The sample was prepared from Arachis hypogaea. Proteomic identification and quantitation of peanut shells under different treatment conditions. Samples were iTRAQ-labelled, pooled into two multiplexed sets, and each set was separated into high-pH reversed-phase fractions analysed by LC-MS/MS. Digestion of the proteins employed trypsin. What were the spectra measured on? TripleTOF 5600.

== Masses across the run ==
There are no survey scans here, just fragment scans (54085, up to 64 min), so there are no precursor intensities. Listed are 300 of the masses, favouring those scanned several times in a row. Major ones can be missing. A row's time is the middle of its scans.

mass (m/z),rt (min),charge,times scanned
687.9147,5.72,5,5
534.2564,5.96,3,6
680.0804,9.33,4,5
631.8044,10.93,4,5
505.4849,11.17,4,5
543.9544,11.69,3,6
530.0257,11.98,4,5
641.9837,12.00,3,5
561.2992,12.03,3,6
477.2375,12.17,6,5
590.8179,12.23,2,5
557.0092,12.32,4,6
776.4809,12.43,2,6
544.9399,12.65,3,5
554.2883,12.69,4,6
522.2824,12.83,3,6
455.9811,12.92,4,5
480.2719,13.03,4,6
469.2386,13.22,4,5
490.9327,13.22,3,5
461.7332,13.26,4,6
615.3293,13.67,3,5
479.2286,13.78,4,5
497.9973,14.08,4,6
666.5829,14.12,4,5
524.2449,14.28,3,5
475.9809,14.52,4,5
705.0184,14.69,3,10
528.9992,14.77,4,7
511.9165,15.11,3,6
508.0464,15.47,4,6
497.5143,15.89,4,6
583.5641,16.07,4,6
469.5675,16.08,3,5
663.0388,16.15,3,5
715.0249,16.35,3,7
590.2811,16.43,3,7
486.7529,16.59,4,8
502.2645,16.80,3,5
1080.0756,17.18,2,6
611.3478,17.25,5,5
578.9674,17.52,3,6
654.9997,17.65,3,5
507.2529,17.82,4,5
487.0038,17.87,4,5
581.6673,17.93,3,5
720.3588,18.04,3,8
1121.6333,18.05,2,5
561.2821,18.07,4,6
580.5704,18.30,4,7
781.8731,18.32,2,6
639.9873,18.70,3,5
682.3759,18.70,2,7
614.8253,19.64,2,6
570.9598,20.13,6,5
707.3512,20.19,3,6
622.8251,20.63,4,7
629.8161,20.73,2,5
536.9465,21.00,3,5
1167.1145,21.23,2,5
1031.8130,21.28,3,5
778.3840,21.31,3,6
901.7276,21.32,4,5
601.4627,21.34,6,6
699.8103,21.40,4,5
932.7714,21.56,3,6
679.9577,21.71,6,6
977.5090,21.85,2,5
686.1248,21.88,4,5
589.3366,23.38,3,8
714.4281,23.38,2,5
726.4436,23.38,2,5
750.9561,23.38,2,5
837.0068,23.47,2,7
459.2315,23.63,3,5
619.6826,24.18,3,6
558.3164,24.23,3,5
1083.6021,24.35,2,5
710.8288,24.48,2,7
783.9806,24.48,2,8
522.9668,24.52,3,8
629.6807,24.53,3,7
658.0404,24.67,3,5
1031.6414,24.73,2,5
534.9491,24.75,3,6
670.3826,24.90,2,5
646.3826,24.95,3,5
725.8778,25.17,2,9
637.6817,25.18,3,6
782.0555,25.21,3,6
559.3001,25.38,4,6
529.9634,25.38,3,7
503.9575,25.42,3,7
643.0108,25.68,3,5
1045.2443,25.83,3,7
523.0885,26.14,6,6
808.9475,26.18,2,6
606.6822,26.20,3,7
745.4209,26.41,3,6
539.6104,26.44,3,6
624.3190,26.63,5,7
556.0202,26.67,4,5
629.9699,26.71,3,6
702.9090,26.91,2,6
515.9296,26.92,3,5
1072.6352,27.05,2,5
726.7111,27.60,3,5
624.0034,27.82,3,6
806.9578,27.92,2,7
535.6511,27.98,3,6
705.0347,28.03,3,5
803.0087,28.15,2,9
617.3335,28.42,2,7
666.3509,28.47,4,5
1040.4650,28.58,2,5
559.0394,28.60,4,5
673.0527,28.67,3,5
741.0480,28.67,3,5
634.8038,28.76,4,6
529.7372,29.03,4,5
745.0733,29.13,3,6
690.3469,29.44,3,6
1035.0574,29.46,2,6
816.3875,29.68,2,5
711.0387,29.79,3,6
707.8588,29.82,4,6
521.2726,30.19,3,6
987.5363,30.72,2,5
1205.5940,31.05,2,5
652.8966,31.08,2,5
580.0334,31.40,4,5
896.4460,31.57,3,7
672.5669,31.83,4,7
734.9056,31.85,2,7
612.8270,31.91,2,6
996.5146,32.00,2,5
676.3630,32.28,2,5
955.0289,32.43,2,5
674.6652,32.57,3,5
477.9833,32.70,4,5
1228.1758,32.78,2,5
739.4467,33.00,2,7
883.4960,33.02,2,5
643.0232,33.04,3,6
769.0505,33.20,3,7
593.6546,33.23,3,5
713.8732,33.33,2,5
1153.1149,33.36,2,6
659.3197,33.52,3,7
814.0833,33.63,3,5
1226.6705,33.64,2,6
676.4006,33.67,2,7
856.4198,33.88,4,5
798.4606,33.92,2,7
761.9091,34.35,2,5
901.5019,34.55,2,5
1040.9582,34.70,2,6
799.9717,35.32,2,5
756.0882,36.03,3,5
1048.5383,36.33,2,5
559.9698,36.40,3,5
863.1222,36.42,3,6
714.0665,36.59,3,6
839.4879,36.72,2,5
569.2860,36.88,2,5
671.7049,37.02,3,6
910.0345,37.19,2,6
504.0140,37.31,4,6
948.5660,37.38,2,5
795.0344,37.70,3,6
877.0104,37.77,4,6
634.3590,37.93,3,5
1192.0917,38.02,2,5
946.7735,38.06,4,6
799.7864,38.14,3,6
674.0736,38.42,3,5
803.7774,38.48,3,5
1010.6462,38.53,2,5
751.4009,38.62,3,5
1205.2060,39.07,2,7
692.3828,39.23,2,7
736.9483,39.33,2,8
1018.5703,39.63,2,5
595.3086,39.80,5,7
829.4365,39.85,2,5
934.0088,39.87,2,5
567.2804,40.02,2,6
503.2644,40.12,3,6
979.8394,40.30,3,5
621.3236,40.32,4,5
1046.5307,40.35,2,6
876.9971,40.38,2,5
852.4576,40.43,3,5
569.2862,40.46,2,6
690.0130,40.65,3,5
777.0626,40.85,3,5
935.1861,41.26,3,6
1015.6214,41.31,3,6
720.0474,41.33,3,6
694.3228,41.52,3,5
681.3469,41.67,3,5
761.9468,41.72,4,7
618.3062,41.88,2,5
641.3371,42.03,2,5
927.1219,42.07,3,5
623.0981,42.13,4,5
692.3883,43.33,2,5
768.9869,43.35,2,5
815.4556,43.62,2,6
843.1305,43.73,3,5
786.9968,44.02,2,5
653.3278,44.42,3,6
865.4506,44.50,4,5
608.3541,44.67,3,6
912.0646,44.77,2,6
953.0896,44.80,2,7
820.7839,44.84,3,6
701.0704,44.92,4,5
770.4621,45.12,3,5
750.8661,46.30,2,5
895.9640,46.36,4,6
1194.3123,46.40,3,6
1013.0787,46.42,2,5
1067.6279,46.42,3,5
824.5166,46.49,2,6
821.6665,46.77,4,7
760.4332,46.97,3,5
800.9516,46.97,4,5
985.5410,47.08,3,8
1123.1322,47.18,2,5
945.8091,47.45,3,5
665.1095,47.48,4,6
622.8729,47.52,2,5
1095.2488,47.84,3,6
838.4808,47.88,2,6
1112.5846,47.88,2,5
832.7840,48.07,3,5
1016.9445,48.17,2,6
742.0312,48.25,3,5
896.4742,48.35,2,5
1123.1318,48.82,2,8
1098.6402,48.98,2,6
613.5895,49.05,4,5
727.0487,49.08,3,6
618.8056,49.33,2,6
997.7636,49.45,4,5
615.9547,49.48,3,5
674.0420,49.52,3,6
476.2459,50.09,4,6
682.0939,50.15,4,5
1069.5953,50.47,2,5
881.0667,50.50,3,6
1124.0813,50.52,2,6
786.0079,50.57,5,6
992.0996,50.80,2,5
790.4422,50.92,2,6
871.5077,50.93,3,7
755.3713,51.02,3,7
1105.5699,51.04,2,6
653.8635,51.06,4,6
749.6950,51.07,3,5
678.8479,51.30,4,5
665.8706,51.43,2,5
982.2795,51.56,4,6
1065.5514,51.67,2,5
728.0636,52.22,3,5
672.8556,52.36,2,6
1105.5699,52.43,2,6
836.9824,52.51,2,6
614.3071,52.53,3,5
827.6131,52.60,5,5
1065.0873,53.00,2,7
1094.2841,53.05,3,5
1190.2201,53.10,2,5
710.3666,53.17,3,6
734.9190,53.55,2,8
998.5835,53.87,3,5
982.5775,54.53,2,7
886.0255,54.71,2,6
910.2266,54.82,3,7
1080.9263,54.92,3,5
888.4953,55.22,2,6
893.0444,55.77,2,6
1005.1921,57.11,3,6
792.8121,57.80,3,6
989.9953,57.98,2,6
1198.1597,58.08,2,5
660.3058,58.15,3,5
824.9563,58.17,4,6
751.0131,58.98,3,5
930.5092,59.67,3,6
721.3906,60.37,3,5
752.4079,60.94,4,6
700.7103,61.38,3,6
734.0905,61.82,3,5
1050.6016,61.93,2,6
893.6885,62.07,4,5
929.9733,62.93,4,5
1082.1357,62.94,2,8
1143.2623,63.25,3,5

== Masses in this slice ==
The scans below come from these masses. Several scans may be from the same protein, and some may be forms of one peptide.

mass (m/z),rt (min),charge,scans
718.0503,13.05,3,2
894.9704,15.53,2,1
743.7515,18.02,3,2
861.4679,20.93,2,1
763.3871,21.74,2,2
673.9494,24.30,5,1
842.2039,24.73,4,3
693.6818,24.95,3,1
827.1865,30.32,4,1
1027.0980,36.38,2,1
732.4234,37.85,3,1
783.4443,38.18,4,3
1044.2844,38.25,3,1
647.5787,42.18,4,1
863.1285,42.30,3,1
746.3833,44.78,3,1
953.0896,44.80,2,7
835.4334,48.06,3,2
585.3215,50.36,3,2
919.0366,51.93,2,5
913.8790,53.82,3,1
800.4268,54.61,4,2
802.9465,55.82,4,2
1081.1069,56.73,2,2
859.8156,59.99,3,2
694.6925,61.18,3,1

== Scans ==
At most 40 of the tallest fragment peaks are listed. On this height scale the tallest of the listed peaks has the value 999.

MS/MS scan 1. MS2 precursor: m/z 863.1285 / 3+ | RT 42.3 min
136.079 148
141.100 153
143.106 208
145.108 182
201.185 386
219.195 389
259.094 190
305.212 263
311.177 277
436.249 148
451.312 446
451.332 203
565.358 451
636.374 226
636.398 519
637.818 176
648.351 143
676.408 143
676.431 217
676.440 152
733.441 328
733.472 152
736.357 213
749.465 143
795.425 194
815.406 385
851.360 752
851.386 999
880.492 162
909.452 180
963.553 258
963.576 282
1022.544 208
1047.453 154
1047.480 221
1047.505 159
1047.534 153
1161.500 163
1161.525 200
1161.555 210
Top hit: (itraq8)-TQNFGGLGDGIDDIFGPGAK(itraq8), highly likely, 90%
Fragment assignments:
451.312: y1
733.441: y5
648.351: b3
795.425: b4
909.452: b6
1022.544: b7

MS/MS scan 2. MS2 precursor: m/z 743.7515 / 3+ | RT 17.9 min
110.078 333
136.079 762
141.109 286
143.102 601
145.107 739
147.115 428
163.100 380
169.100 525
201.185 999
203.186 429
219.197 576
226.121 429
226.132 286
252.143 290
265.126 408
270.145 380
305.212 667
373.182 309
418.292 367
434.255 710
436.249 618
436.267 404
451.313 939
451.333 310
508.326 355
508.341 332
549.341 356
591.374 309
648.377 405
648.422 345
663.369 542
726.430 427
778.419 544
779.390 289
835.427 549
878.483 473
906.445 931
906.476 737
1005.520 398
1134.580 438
Top hit: TNK(itraq8)PQFQEIISSTK(itraq8), about even, 55%; else (itraq8)-NAGSRIPAFTSRESK(itraq8), less likely, 10%
The fragments do not clearly separate these candidates.
Fragment assignments for the leading candidate:
451.313: y1
726.430: y4
305.212: intact tag

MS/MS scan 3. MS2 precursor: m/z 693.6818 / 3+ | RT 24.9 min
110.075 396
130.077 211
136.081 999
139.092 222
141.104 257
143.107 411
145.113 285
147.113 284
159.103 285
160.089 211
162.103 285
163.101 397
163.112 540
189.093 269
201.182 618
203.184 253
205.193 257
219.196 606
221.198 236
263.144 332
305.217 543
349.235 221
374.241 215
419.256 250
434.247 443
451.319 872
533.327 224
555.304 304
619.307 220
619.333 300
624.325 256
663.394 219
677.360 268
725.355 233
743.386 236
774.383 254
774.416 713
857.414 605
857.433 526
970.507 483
Top hit: (itraq8)-SYSTNLAYTPPEYLR, highly likely, 90%
Fragment assignments:
677.360: y5
774.416: y6
555.304: b2
743.386: b4
857.433: b5
970.507: b6
434.247: y3-NH3
624.325: b3-H2O

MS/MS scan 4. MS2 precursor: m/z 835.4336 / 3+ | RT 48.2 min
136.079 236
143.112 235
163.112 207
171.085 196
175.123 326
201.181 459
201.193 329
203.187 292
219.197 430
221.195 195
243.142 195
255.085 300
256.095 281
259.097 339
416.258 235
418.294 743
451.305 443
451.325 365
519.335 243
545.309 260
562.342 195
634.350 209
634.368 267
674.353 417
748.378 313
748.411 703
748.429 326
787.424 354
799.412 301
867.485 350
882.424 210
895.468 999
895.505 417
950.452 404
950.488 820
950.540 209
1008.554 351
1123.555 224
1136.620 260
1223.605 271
Top hit: (itraq8)-LTDNFLDGTSSVYLEELQR, almost certain, 99%
Fragment assignments:
416.258: y3
545.309: y4
674.353: y5
787.424: y6
950.488: y7
1223.605: y10
418.294: b1
519.335: b2
634.368: b3
748.411: b4
895.468: b5
1008.554: b6
867.485: a5

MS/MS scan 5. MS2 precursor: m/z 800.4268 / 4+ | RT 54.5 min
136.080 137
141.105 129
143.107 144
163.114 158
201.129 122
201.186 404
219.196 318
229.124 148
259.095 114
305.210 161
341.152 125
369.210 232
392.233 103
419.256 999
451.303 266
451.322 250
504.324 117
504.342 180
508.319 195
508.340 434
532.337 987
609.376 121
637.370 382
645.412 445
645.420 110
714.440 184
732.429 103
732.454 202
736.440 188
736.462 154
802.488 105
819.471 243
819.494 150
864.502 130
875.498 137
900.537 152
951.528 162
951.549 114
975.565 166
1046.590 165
Top hit: (itraq8)-NILSSVGAEADDGM(ox)IDLLLSQVEGK(itraq8), almost certain, 99%
Fragment assignments:
451.322: y1
508.340: y2
637.370: y3
736.440: y4
864.502: y5
951.549: y6
419.256: b1
532.337: b2
645.420: b3
732.454: b4
819.494: b5
975.565: b7
714.440: b4-H2O
900.537: b6-H2O
504.342: a2
305.210: intact tag

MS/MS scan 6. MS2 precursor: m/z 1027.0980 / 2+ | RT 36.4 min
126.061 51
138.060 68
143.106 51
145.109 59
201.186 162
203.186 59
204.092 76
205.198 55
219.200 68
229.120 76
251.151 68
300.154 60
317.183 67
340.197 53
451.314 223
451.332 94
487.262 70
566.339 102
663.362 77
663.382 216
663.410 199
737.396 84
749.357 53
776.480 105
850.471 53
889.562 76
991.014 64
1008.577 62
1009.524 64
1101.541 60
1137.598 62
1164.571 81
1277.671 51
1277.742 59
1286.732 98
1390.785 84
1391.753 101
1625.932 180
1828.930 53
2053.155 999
Top hit: unidentified

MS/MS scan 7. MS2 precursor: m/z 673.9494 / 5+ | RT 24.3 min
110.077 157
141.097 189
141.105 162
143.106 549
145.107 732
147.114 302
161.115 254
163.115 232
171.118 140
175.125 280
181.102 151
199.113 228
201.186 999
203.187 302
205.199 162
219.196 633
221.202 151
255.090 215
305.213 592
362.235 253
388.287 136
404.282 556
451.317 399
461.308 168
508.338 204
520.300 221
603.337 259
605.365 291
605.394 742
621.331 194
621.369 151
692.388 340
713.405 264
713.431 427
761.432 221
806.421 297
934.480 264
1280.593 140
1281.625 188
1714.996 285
Top hit: (itraq8)-GTGTANQC(cam)PTIEGGVESFAFK(itraq8)PGK(itraq8), highly likely, 90%
Fragment assignments:
451.317: y1
508.338: y2
605.394: y3
362.235: b1
520.300: b3
692.388: b5
806.421: b6
934.480: b7
603.337: b4-H2O
305.213: intact tag

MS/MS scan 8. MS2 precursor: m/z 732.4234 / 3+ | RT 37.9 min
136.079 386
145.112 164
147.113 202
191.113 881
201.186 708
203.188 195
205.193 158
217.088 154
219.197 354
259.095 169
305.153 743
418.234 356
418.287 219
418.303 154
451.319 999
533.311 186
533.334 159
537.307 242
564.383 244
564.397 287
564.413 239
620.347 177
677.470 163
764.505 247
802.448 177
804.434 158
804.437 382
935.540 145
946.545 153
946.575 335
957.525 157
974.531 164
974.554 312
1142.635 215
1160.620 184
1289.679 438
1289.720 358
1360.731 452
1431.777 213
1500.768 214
Top hit: (itraq8)-IRDN(deam)GLVSEAASLLK(itraq8), almost certain, 98%
Fragment assignments:
451.319: y1
564.397: y2
764.505: y4
418.287: y5^2+
418.303: b1
804.437: b4
974.554: b6
537.307: b7^2+
1289.720: b9
1360.731: b10
1431.777: b11
802.448: y13-H2O^2+
957.525: b6-NH3
1142.635: b8-H2O
1500.768: b12-H2O

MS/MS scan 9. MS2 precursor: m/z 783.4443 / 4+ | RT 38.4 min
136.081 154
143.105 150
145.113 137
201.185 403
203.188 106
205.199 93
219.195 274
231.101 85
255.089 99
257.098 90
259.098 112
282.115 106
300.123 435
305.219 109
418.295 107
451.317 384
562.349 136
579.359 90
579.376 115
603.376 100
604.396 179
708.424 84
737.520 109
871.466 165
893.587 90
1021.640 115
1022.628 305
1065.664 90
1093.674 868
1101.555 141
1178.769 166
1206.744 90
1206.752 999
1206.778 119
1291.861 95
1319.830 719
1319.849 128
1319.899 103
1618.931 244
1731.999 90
Top hit: (itraq8)-K(itraq8)GVEALIPSDLQGLTEYEQK(itraq8), almost certain, 99%
Fragment assignments:
451.317: y1
579.376: y2
708.424: y3
871.466: y4
1101.555: y6
737.520: b1
893.587: b3
1022.628: b4
1093.674: b5
1206.778: b6
1319.849: b7
1618.931: b10
562.349: y2-NH3
1178.769: a6

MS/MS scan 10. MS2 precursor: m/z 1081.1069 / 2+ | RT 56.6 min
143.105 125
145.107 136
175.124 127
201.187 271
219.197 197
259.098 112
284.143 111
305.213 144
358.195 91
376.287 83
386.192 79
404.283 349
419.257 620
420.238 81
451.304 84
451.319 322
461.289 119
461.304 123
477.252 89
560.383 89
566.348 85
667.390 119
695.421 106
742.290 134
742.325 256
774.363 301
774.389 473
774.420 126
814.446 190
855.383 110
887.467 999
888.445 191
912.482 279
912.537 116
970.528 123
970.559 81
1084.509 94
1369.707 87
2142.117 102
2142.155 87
Top hit: (itraq8)-VGVTMTAIGDTIYVFGGR, about even, 60%
Fragment assignments:
912.482: y8
1369.707: y13
404.283: b1
461.304: b2
376.287: a1
305.213: intact tag

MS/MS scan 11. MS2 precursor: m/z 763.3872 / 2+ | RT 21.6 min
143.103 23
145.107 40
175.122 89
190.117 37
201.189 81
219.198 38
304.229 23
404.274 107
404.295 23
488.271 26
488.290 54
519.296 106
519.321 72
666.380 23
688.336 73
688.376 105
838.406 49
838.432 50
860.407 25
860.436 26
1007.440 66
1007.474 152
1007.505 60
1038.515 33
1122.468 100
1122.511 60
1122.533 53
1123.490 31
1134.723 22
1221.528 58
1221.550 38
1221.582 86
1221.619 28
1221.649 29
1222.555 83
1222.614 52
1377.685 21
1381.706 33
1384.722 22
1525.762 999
Top hit: (itraq8)-VDFGDAEALER, almost certain, 99%
Fragment assignments:
175.122: y1
488.290: y4
688.376: y6
860.407: y8
1007.474: y9
1122.511: y10
404.274: b1
519.321: b2
666.380: b3
838.432: b5
1038.515: b7
1222.614: b9

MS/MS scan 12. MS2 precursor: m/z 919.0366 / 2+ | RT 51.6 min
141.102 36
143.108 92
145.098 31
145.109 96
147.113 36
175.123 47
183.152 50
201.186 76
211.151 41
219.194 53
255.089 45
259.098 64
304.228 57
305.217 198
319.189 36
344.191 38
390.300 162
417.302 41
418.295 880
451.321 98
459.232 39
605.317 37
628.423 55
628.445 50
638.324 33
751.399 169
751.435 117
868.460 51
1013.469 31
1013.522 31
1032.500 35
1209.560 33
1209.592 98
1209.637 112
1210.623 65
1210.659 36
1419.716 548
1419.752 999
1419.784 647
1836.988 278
Top hit: (itraq8)-IPIPVFDLYGVGSR, highly likely, 90%
Fragment assignments:
638.324: y6
751.399: y7
1013.522: y9
1209.637: y11
605.317: y11^2+
1419.752: y13
418.295: b1
628.423: b3
390.300: a1

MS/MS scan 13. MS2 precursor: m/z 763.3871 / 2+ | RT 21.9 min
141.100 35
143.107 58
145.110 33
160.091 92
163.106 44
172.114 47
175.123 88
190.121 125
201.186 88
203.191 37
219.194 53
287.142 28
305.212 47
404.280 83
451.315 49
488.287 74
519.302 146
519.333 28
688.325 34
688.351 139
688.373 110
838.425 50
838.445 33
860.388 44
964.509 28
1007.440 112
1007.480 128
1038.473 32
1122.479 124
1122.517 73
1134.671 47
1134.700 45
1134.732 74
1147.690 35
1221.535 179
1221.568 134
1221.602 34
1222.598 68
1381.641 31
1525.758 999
The same precursor as scan 11 and at about the same time. The peaks in common include scan 11's b1, b5, y4, y6, y9 and y10.
Top hit: (itraq8)-VDFGDAEALER, highly likely, 90%
Fragment assignments:
488.287: y4
688.373: y6
1007.480: y9
1122.517: y10
404.280: b1
519.302: b2
838.425: b5
305.212: intact tag

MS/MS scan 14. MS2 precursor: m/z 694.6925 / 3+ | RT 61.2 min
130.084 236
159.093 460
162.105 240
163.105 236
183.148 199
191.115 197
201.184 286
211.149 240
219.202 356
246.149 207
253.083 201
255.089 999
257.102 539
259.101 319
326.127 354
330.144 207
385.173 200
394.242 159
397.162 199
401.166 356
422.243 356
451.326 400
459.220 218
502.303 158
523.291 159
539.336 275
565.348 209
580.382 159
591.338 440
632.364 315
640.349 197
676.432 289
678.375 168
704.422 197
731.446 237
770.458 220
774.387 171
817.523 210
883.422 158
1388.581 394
Top hit: no peptide assigned

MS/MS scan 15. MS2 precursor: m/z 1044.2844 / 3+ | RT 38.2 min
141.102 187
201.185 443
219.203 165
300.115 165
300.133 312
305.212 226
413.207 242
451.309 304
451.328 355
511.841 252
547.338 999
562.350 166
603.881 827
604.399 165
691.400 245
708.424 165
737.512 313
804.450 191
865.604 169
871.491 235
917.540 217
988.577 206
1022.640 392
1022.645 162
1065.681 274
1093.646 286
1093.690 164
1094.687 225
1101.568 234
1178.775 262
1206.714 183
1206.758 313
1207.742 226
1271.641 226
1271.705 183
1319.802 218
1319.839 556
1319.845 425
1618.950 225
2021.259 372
Same neutral mass as scan 9, at another charge and at about the same time. Recurring here: scan 9's b1, b4, b5, b6, b7, b10, y3 and y6.
Top hit: (itraq8)-K(itraq8)GVEALIPSDLQGLTEYEQK(itraq8), highly likely, 90%
Fragment assignments:
708.424: y3
871.491: y4
1101.568: y6
737.512: b1
1022.645: b4
1093.690: b5
547.338: b5^2+
1206.758: b6
603.881: b6^2+
1319.845: b7
1618.950: b10
562.350: y2-NH3
691.400: y3-NH3
865.604: a3
1065.681: a5
1178.775: a6
300.115: PSD internal
305.212: intact tag

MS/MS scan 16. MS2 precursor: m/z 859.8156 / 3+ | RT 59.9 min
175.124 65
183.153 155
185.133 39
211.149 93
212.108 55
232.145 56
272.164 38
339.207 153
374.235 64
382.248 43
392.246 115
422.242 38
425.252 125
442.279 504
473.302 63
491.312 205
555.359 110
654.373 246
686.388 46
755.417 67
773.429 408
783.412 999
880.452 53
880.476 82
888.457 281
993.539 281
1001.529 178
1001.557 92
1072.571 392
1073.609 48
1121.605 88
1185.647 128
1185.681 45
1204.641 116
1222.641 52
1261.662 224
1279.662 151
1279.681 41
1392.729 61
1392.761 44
Top hit: (itraq8)-SVYEPLQTGLIAIDSMIPIGR, almost certain, 99%
Fragment assignments:
442.279: y4
555.359: y5
773.429: y7
888.457: y8
1001.557: y9
1072.571: y10
1185.681: y11
392.246: b1
491.312: b2
654.373: b3
783.412: b4
880.476: b5
993.539: b6
1121.605: b7
1222.641: b8
1279.681: b9
1392.761: b10
425.252: y4-NH3
755.417: y7-H2O
473.302: b2-H2O
1204.641: b8-H2O
1261.662: b9-H2O

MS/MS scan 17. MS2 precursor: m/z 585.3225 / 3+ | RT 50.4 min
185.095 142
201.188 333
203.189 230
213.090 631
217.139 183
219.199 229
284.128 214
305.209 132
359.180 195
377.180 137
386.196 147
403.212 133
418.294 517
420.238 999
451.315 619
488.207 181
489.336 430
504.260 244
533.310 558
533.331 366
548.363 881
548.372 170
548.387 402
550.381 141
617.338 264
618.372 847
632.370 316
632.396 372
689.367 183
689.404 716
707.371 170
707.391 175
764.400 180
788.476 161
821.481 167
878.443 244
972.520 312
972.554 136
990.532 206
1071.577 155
Top hit: (itraq8)-DIVPFNFLTPMR, almost certain, 99%
Fragment assignments:
403.212: y3
504.260: y4
617.338: y5
764.400: y6
878.443: y7
420.238: b1
533.331: b2
632.396: b3
972.554: b6-H2O

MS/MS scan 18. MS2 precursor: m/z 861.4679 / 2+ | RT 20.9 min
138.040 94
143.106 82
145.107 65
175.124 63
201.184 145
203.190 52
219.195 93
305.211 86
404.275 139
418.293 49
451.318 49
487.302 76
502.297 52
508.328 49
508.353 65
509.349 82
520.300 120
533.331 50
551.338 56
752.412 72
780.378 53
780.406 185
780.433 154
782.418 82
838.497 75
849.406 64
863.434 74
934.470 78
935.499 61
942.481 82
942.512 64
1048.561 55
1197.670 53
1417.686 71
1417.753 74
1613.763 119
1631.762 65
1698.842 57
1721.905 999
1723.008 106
Top hit: (itraq8)-VFNN(deam)GNQLNQIR, about even, 40%
Fragment assignments:
942.512: y8
404.275: b1
780.406: b4
533.331: b2-H2O
934.470: b6-NH3
1417.686: b10-NH3
305.211: intact tag

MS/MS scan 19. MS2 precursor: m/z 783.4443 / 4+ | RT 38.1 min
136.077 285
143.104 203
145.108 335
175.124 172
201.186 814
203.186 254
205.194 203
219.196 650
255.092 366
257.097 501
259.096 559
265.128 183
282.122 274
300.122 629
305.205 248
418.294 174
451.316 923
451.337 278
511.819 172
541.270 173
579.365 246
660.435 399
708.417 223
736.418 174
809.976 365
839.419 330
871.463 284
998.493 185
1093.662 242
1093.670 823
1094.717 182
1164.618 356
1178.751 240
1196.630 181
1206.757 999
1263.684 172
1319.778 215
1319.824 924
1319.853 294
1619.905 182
The same precursor as scan 9 and at about the same time. The peaks in common include that scan's b5, b6, b7, y1, y2, y3 and y4.
Top hit: (itraq8)-K(itraq8)GVEALIPSDLQGLTEYEQK(itraq8), highly likely, 90%
Fragment assignments:
451.316: y1
579.365: y2
708.417: y3
871.463: y4
511.819: b4^2+
1093.670: b5
1206.757: b6
1319.853: b7
660.435: b7^2+
809.976: b10^2+
1196.630: y7-H2O
136.077: Y immonium

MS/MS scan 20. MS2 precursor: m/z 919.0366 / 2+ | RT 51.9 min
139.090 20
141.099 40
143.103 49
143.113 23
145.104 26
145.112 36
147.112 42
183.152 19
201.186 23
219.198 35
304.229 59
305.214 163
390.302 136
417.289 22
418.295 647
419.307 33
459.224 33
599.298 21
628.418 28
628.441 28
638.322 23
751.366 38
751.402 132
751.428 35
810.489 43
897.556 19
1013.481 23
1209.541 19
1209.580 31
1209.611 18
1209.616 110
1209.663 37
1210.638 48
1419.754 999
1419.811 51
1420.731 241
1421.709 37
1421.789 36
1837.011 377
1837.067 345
Same precursor as scan 12 and at about the same time. Shared peaks include scan 12's b1, y6, y7, y11 and y13.
Top hit: (itraq8)-IPIPVFDLYGVGSR, highly likely, 90%
Fragment assignments:
638.322: y6
751.402: y7
1209.616: y11
1419.754: y13
418.295: b1
1419.811: b10
390.302: a1
459.224: PVFD internal

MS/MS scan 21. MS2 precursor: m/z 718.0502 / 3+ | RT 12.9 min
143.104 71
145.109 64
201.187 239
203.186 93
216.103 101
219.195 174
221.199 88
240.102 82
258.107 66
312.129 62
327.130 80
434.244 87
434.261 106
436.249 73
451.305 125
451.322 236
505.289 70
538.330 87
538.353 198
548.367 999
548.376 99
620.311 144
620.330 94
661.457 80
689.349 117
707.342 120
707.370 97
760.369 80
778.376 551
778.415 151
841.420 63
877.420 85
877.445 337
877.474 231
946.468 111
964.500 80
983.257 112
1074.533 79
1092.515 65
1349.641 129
Top hit: (itraq8)-EADSAVSQQEAALPK(itraq8), almost certain, 99%
Fragment assignments:
451.322: y1
548.367: y2
661.457: y3
434.261: b1
505.289: b2
620.311: b3
707.342: b4
778.376: b5
877.445: b6
964.500: b7
1349.641: b10
689.349: b4-H2O
760.369: b5-H2O
946.468: b7-H2O
1074.533: b8-H2O
258.107: QE internal

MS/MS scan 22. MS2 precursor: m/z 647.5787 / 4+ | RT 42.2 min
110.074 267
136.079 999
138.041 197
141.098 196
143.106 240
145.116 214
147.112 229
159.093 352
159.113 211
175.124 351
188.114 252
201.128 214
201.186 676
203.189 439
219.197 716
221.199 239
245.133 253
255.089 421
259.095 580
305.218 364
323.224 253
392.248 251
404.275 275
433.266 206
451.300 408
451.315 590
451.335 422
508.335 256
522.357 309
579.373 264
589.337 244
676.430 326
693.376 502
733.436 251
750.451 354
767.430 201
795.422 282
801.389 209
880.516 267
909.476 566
Top hit: (itraq8)-TQNFGGLGDGIDDIFGPGAK(itraq8), highly likely, 90%
Fragment assignments:
451.315: y1
522.357: y2
579.373: y3
676.430: y4
880.516: y6
795.422: b4
909.476: b6
767.430: a4

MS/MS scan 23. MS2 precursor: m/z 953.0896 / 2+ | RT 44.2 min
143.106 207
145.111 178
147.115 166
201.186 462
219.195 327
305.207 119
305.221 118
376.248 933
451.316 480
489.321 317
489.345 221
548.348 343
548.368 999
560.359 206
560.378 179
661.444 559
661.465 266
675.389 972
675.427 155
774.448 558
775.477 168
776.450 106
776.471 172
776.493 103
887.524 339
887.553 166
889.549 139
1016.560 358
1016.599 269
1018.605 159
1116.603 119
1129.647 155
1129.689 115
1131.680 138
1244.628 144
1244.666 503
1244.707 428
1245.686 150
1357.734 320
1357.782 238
Top hit: (itraq8)-ALADVLEIDLPK(itraq8), almost certain, 99%
Fragment assignments:
451.316: y1
548.368: y2
661.465: y3
776.471: y4
889.549: y5
1018.605: y6
1131.680: y7
376.248: b1
560.378: b3
675.389: b4
887.553: b6
1016.599: b7
1129.689: b8
1244.707: b9
1357.782: b10

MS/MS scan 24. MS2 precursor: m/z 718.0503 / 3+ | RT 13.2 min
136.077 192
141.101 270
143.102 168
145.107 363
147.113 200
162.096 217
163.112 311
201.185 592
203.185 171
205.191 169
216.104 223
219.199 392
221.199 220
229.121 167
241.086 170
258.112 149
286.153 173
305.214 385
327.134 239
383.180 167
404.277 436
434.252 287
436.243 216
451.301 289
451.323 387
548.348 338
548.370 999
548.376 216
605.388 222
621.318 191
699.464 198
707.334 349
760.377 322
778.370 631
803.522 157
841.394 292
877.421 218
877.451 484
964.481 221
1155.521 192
Same precursor as scan 21 and at about the same time. The peaks in common include that scan's b1, b6, b7 and y2.
Top hit: (itraq8)-EADSAVSQQEAALPK(itraq8), highly likely, 90%
Fragment assignments:
548.370: y2
803.522: y5
434.252: b1
877.451: b6
964.481: b7
760.377: b5-H2O

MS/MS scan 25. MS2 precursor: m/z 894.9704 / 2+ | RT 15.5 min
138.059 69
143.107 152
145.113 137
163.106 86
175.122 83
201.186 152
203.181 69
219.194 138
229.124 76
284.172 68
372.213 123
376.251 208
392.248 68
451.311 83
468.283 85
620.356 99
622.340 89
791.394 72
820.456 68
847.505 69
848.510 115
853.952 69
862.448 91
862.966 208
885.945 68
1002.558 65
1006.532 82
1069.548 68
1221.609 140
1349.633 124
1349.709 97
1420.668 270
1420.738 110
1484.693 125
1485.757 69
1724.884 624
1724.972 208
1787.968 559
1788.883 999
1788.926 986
Top hit: (itraq8)-AGAGSATLSM(ox)AYAAAR, highly likely, 90%
Fragment assignments:
175.122: y1
622.340: y6
376.251: b1
820.456: b7
1006.532: y10-CH4SO
1002.558: b9-H2O
862.966: p-CH4SO^2+
885.945: p-H2O^2+
1788.926: p

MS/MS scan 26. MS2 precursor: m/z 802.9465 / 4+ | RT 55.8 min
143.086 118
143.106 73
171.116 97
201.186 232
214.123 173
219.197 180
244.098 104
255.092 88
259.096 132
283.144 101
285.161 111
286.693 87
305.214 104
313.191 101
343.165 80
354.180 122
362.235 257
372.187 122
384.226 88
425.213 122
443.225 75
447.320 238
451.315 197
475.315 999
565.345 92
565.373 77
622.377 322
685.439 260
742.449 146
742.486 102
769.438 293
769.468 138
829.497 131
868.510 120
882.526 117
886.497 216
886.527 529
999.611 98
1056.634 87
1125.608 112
Top hit: (itraq8)-GLPLGSGLGSSAASAAAAAVAVNEIFGNK(itraq8), highly likely, 90%
Fragment assignments:
451.315: y1
622.377: y3
769.438: y4
882.526: y5
1125.608: y7
362.235: b1
475.315: b2
685.439: b4
742.486: b5
829.497: b6
886.527: b7
999.611: b8
1056.634: b9
868.510: b7-H2O
447.320: a2

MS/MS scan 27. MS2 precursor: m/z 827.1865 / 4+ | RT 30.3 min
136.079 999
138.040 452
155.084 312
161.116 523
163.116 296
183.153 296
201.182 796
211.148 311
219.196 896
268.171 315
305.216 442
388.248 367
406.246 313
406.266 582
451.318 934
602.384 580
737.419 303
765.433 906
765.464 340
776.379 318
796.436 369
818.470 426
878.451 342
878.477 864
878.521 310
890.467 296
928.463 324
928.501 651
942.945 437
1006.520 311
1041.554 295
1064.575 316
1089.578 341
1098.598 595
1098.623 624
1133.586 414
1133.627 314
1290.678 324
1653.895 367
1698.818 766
Top hit: (itraq8)-TPVYYIGPLIADPSDQQHQPGGESK(itraq8), highly likely, 90%
Fragment assignments:
451.318: y1
878.477: y6
1006.520: y7
1698.818: y13
942.945: y15^2+
406.266: b1
602.384: b3
765.433: b4
928.501: b5
1098.623: b7

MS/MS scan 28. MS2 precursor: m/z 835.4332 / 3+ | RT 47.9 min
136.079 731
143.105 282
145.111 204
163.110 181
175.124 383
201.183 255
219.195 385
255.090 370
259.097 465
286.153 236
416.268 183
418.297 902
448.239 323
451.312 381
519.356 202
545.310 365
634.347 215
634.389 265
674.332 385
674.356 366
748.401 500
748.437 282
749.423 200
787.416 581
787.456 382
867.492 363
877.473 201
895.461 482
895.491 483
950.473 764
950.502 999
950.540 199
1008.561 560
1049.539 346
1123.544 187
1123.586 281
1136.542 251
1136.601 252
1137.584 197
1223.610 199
The same precursor as scan 4 and at about the same time. Shared peaks include that scan's b4, b6, y3, y4, y5, y6, y7 and y10.
Top hit: (itraq8)-LTDNFLDGTSSVYLEELQR, almost certain, 99%
Fragment assignments:
416.268: y3
545.310: y4
674.356: y5
787.416: y6
950.502: y7
1136.601: y9
1223.610: y10
418.297: b1
748.401: b4
895.491: b5
1008.561: b6
1123.586: b7
286.153: y2-NH3
877.473: b5-H2O
867.492: a5

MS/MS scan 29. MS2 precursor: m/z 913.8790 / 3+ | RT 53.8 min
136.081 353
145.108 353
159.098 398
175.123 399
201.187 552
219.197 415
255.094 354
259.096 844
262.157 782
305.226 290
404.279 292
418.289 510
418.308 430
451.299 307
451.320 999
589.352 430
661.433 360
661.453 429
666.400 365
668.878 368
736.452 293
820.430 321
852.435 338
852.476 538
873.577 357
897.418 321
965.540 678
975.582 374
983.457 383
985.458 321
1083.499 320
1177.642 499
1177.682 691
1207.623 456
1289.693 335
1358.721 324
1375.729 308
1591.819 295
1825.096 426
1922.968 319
Top hit: (itraq8)-LAAEYLVSQGLLPPNALSFK(itraq8), about even, 60%
Fragment assignments:
451.320: y1
1177.682: y8
589.352: y8^2+
418.289: b1
852.476: b5

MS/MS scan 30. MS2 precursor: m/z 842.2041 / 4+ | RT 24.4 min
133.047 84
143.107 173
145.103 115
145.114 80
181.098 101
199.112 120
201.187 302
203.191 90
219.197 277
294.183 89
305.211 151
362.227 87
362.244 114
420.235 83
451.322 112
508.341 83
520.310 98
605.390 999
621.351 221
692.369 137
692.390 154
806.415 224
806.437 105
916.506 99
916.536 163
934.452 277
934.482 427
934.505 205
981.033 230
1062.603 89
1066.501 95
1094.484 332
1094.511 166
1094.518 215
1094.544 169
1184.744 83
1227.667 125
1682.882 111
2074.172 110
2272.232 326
Same neutral mass as scan 7, in a different charge state and at about the same time. Shared peaks include that scan's b1, b3, b5, b6, b7, y1, y2 and y3.
Top hit: (itraq8)-GTGTANQC(cam)PTIEGGVESFAFK(itraq8)PGK(itraq8), almost certain, 99%
Fragment assignments:
451.322: y1
508.341: y2
605.390: y3
1184.744: y5
916.536: y12^2+
981.033: y13^2+
2074.172: y14
362.227: b1
520.310: b3
621.351: b4
692.390: b5
806.437: b6
934.482: b7
1094.518: b8
305.211: intact tag

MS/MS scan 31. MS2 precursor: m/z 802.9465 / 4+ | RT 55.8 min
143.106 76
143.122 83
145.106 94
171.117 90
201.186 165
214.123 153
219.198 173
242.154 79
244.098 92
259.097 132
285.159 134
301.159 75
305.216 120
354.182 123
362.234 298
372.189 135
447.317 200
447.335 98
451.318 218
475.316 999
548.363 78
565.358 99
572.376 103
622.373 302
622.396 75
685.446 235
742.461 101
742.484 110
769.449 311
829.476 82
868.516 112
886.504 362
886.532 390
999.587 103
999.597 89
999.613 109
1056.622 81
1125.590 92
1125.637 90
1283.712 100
Same precursor as scan 26 and at about the same time. Recurring here: that scan's b4, b5, b7, b8, b9, y1, y3 and y4.
Top hit: (itraq8)-GLPLGSGLGSSAASAAAAAVAVNEIFGNK(itraq8), highly likely, 90%
Fragment assignments:
451.318: y1
565.358: y2
622.373: y3
769.449: y4
1125.637: y7
362.234: b1
475.316: b2
572.376: b3
685.446: b4
742.484: b5
886.532: b7
999.613: b8
1056.622: b9
868.516: b7-H2O
1283.712: b12-H2O
447.317: a2

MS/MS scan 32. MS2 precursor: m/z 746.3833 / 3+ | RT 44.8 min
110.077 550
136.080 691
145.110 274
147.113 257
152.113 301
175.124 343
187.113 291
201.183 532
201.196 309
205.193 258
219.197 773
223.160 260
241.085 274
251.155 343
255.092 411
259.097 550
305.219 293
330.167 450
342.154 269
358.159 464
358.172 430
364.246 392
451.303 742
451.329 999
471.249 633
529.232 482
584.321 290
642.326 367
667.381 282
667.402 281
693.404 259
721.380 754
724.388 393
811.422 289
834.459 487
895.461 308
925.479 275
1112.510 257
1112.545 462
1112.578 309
Top hit: (ac)-TDVILHIYDVTNSGSEK(itraq8), almost certain, 99%
Fragment assignments:
667.402: y3
925.479: y6
259.097: b2
358.159: b3
471.249: b4
584.321: b5
721.380: b6
834.459: b7
1112.578: b9
241.085: b2-H2O
330.167: a3

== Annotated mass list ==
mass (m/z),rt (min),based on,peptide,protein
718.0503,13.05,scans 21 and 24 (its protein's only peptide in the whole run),(itraq8)-EADSAVSQQEAALPK(itraq8),UBX domain-containing protein (A0A445ALV1) (rests on one peptide)
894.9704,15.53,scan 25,(itraq8)-AGAGSATLSM(ox)AYAAAR,malate dehydrogenase (A0A445AZS1)
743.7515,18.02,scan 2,TNK(itraq8)PQFQEIISSTK(itraq8) (uncertain),"atpA, if the peptide is right"
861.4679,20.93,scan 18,(itraq8)-VFNN(deam)GNQLNQIR (only a guess),"2-hydroxyacyl-CoA lyase (A0A444YYV3), if the peptide is right"
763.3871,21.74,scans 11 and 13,(itraq8)-VDFGDAEALER,Ornithine aminotransferase (A0A445DM37)
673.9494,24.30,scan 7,(itraq8)-GTGTANQC(cam)PTIEGGVESFAFK(itraq8)PGK(itraq8),33 kDa subunit of oxygen evolving system of photosystem II (A0A445C3D7)
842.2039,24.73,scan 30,(itraq8)-GTGTANQC(cam)PTIEGGVESFAFK(itraq8)PGK(itraq8),33 kDa subunit of oxygen evolving system of photosystem II (A0A445C3D7)
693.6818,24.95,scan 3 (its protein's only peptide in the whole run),(itraq8)-SYSTNLAYTPPEYLR,non-specific serine/threonine protein kinase (A0A445BRR0) (rests on one peptide)
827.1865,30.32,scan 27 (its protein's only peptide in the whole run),(itraq8)-TPVYYIGPLIADPSDQQHQPGGESK(itraq8),Glycosyltransferase (A0A6B9V2A3) (rests on one peptide)
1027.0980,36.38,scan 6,unknown,-
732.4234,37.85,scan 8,(itraq8)-IRDN(deam)GLVSEAASLLK(itraq8),2-hydroxyacyl-CoA lyase (A0A444YYV3)
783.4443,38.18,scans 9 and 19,(itraq8)-K(itraq8)GVEALIPSDLQGLTEYEQK(itraq8),malate dehydrogenase (A0A445AZS1)
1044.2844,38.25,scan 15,(itraq8)-K(itraq8)GVEALIPSDLQGLTEYEQK(itraq8),malate dehydrogenase (A0A445AZS1)
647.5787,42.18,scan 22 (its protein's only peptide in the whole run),(itraq8)-TQNFGGLGDGIDDIFGPGAK(itraq8),J domain-containing protein (A0A445BT01) (rests on one peptide)
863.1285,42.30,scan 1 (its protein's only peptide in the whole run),(itraq8)-TQNFGGLGDGIDDIFGPGAK(itraq8),J domain-containing protein (A0A445BT01) (rests on one peptide)
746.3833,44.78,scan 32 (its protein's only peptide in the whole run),(ac)-TDVILHIYDVTNSGSEK(itraq8),PPPDE domain-containing protein (A0A444YXC7) (rests on one peptide)
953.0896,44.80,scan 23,(itraq8)-ALADVLEIDLPK(itraq8),Ornithine aminotransferase (A0A445DM37)
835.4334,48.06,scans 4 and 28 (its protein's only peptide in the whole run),(itraq8)-LTDNFLDGTSSVYLEELQR,"2-oxoglutarate dehydrogenase, mitochondrial (A0A444XV77) (rests on one peptide)"
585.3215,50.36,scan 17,(itraq8)-DIVPFNFLTPMR,a variant or close relative of 2-hydroxyacyl-CoA lyase (A0A444YYV3)
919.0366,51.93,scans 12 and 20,(itraq8)-IPIPVFDLYGVGSR,Nucleoside phosphorylase domain-containing protein (A0A445BSI7)
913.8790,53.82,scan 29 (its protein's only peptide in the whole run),(itraq8)-LAAEYLVSQGLLPPNALSFK(itraq8) (uncertain),"Uncharacterized protein (A0A445CY80), if the peptide is right (rests on one peptide)"
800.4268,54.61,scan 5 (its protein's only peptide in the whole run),(itraq8)-NILSSVGAEADDGM(ox)IDLLLSQVEGK(itraq8),60S acidic ribosomal protein (A0A445EUK7) (rests on one peptide)
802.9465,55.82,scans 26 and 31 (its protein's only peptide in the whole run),(itraq8)-GLPLGSGLGSSAASAAAAAVAVNEIFGNK(itraq8),Homoserine kinase (A0A445EDN7) (rests on one peptide)
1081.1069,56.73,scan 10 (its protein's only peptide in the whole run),(itraq8)-VGVTMTAIGDTIYVFGGR (uncertain),"Nitrile-specifier protein (A0A444ZBG5), if the peptide is right (rests on one peptide)"
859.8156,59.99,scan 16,(itraq8)-SVYEPLQTGLIAIDSMIPIGR,atpA
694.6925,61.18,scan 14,unknown,-

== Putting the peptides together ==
- Scans 8 and 17: 2 peptides of 2-hydroxyacyl-CoA lyase (Ahy_B05g074426, A0A444YYV3) or of its close relatives. Scan 18 may belong here too.
- Scans 9, 15, 19 and 25: 2 peptides of malate dehydrogenase (Ahy_B01g056877, A0A445AZS1). These scans cover residues 311-326 and 366-385 of its 412 residues.
- Scans 11, 13 and 23: 2 peptides of Ornithine aminotransferase (Ahy_A03g010236, A0A445DM37). These scans cover residues 201-211 and 432-443 of its 472 residues.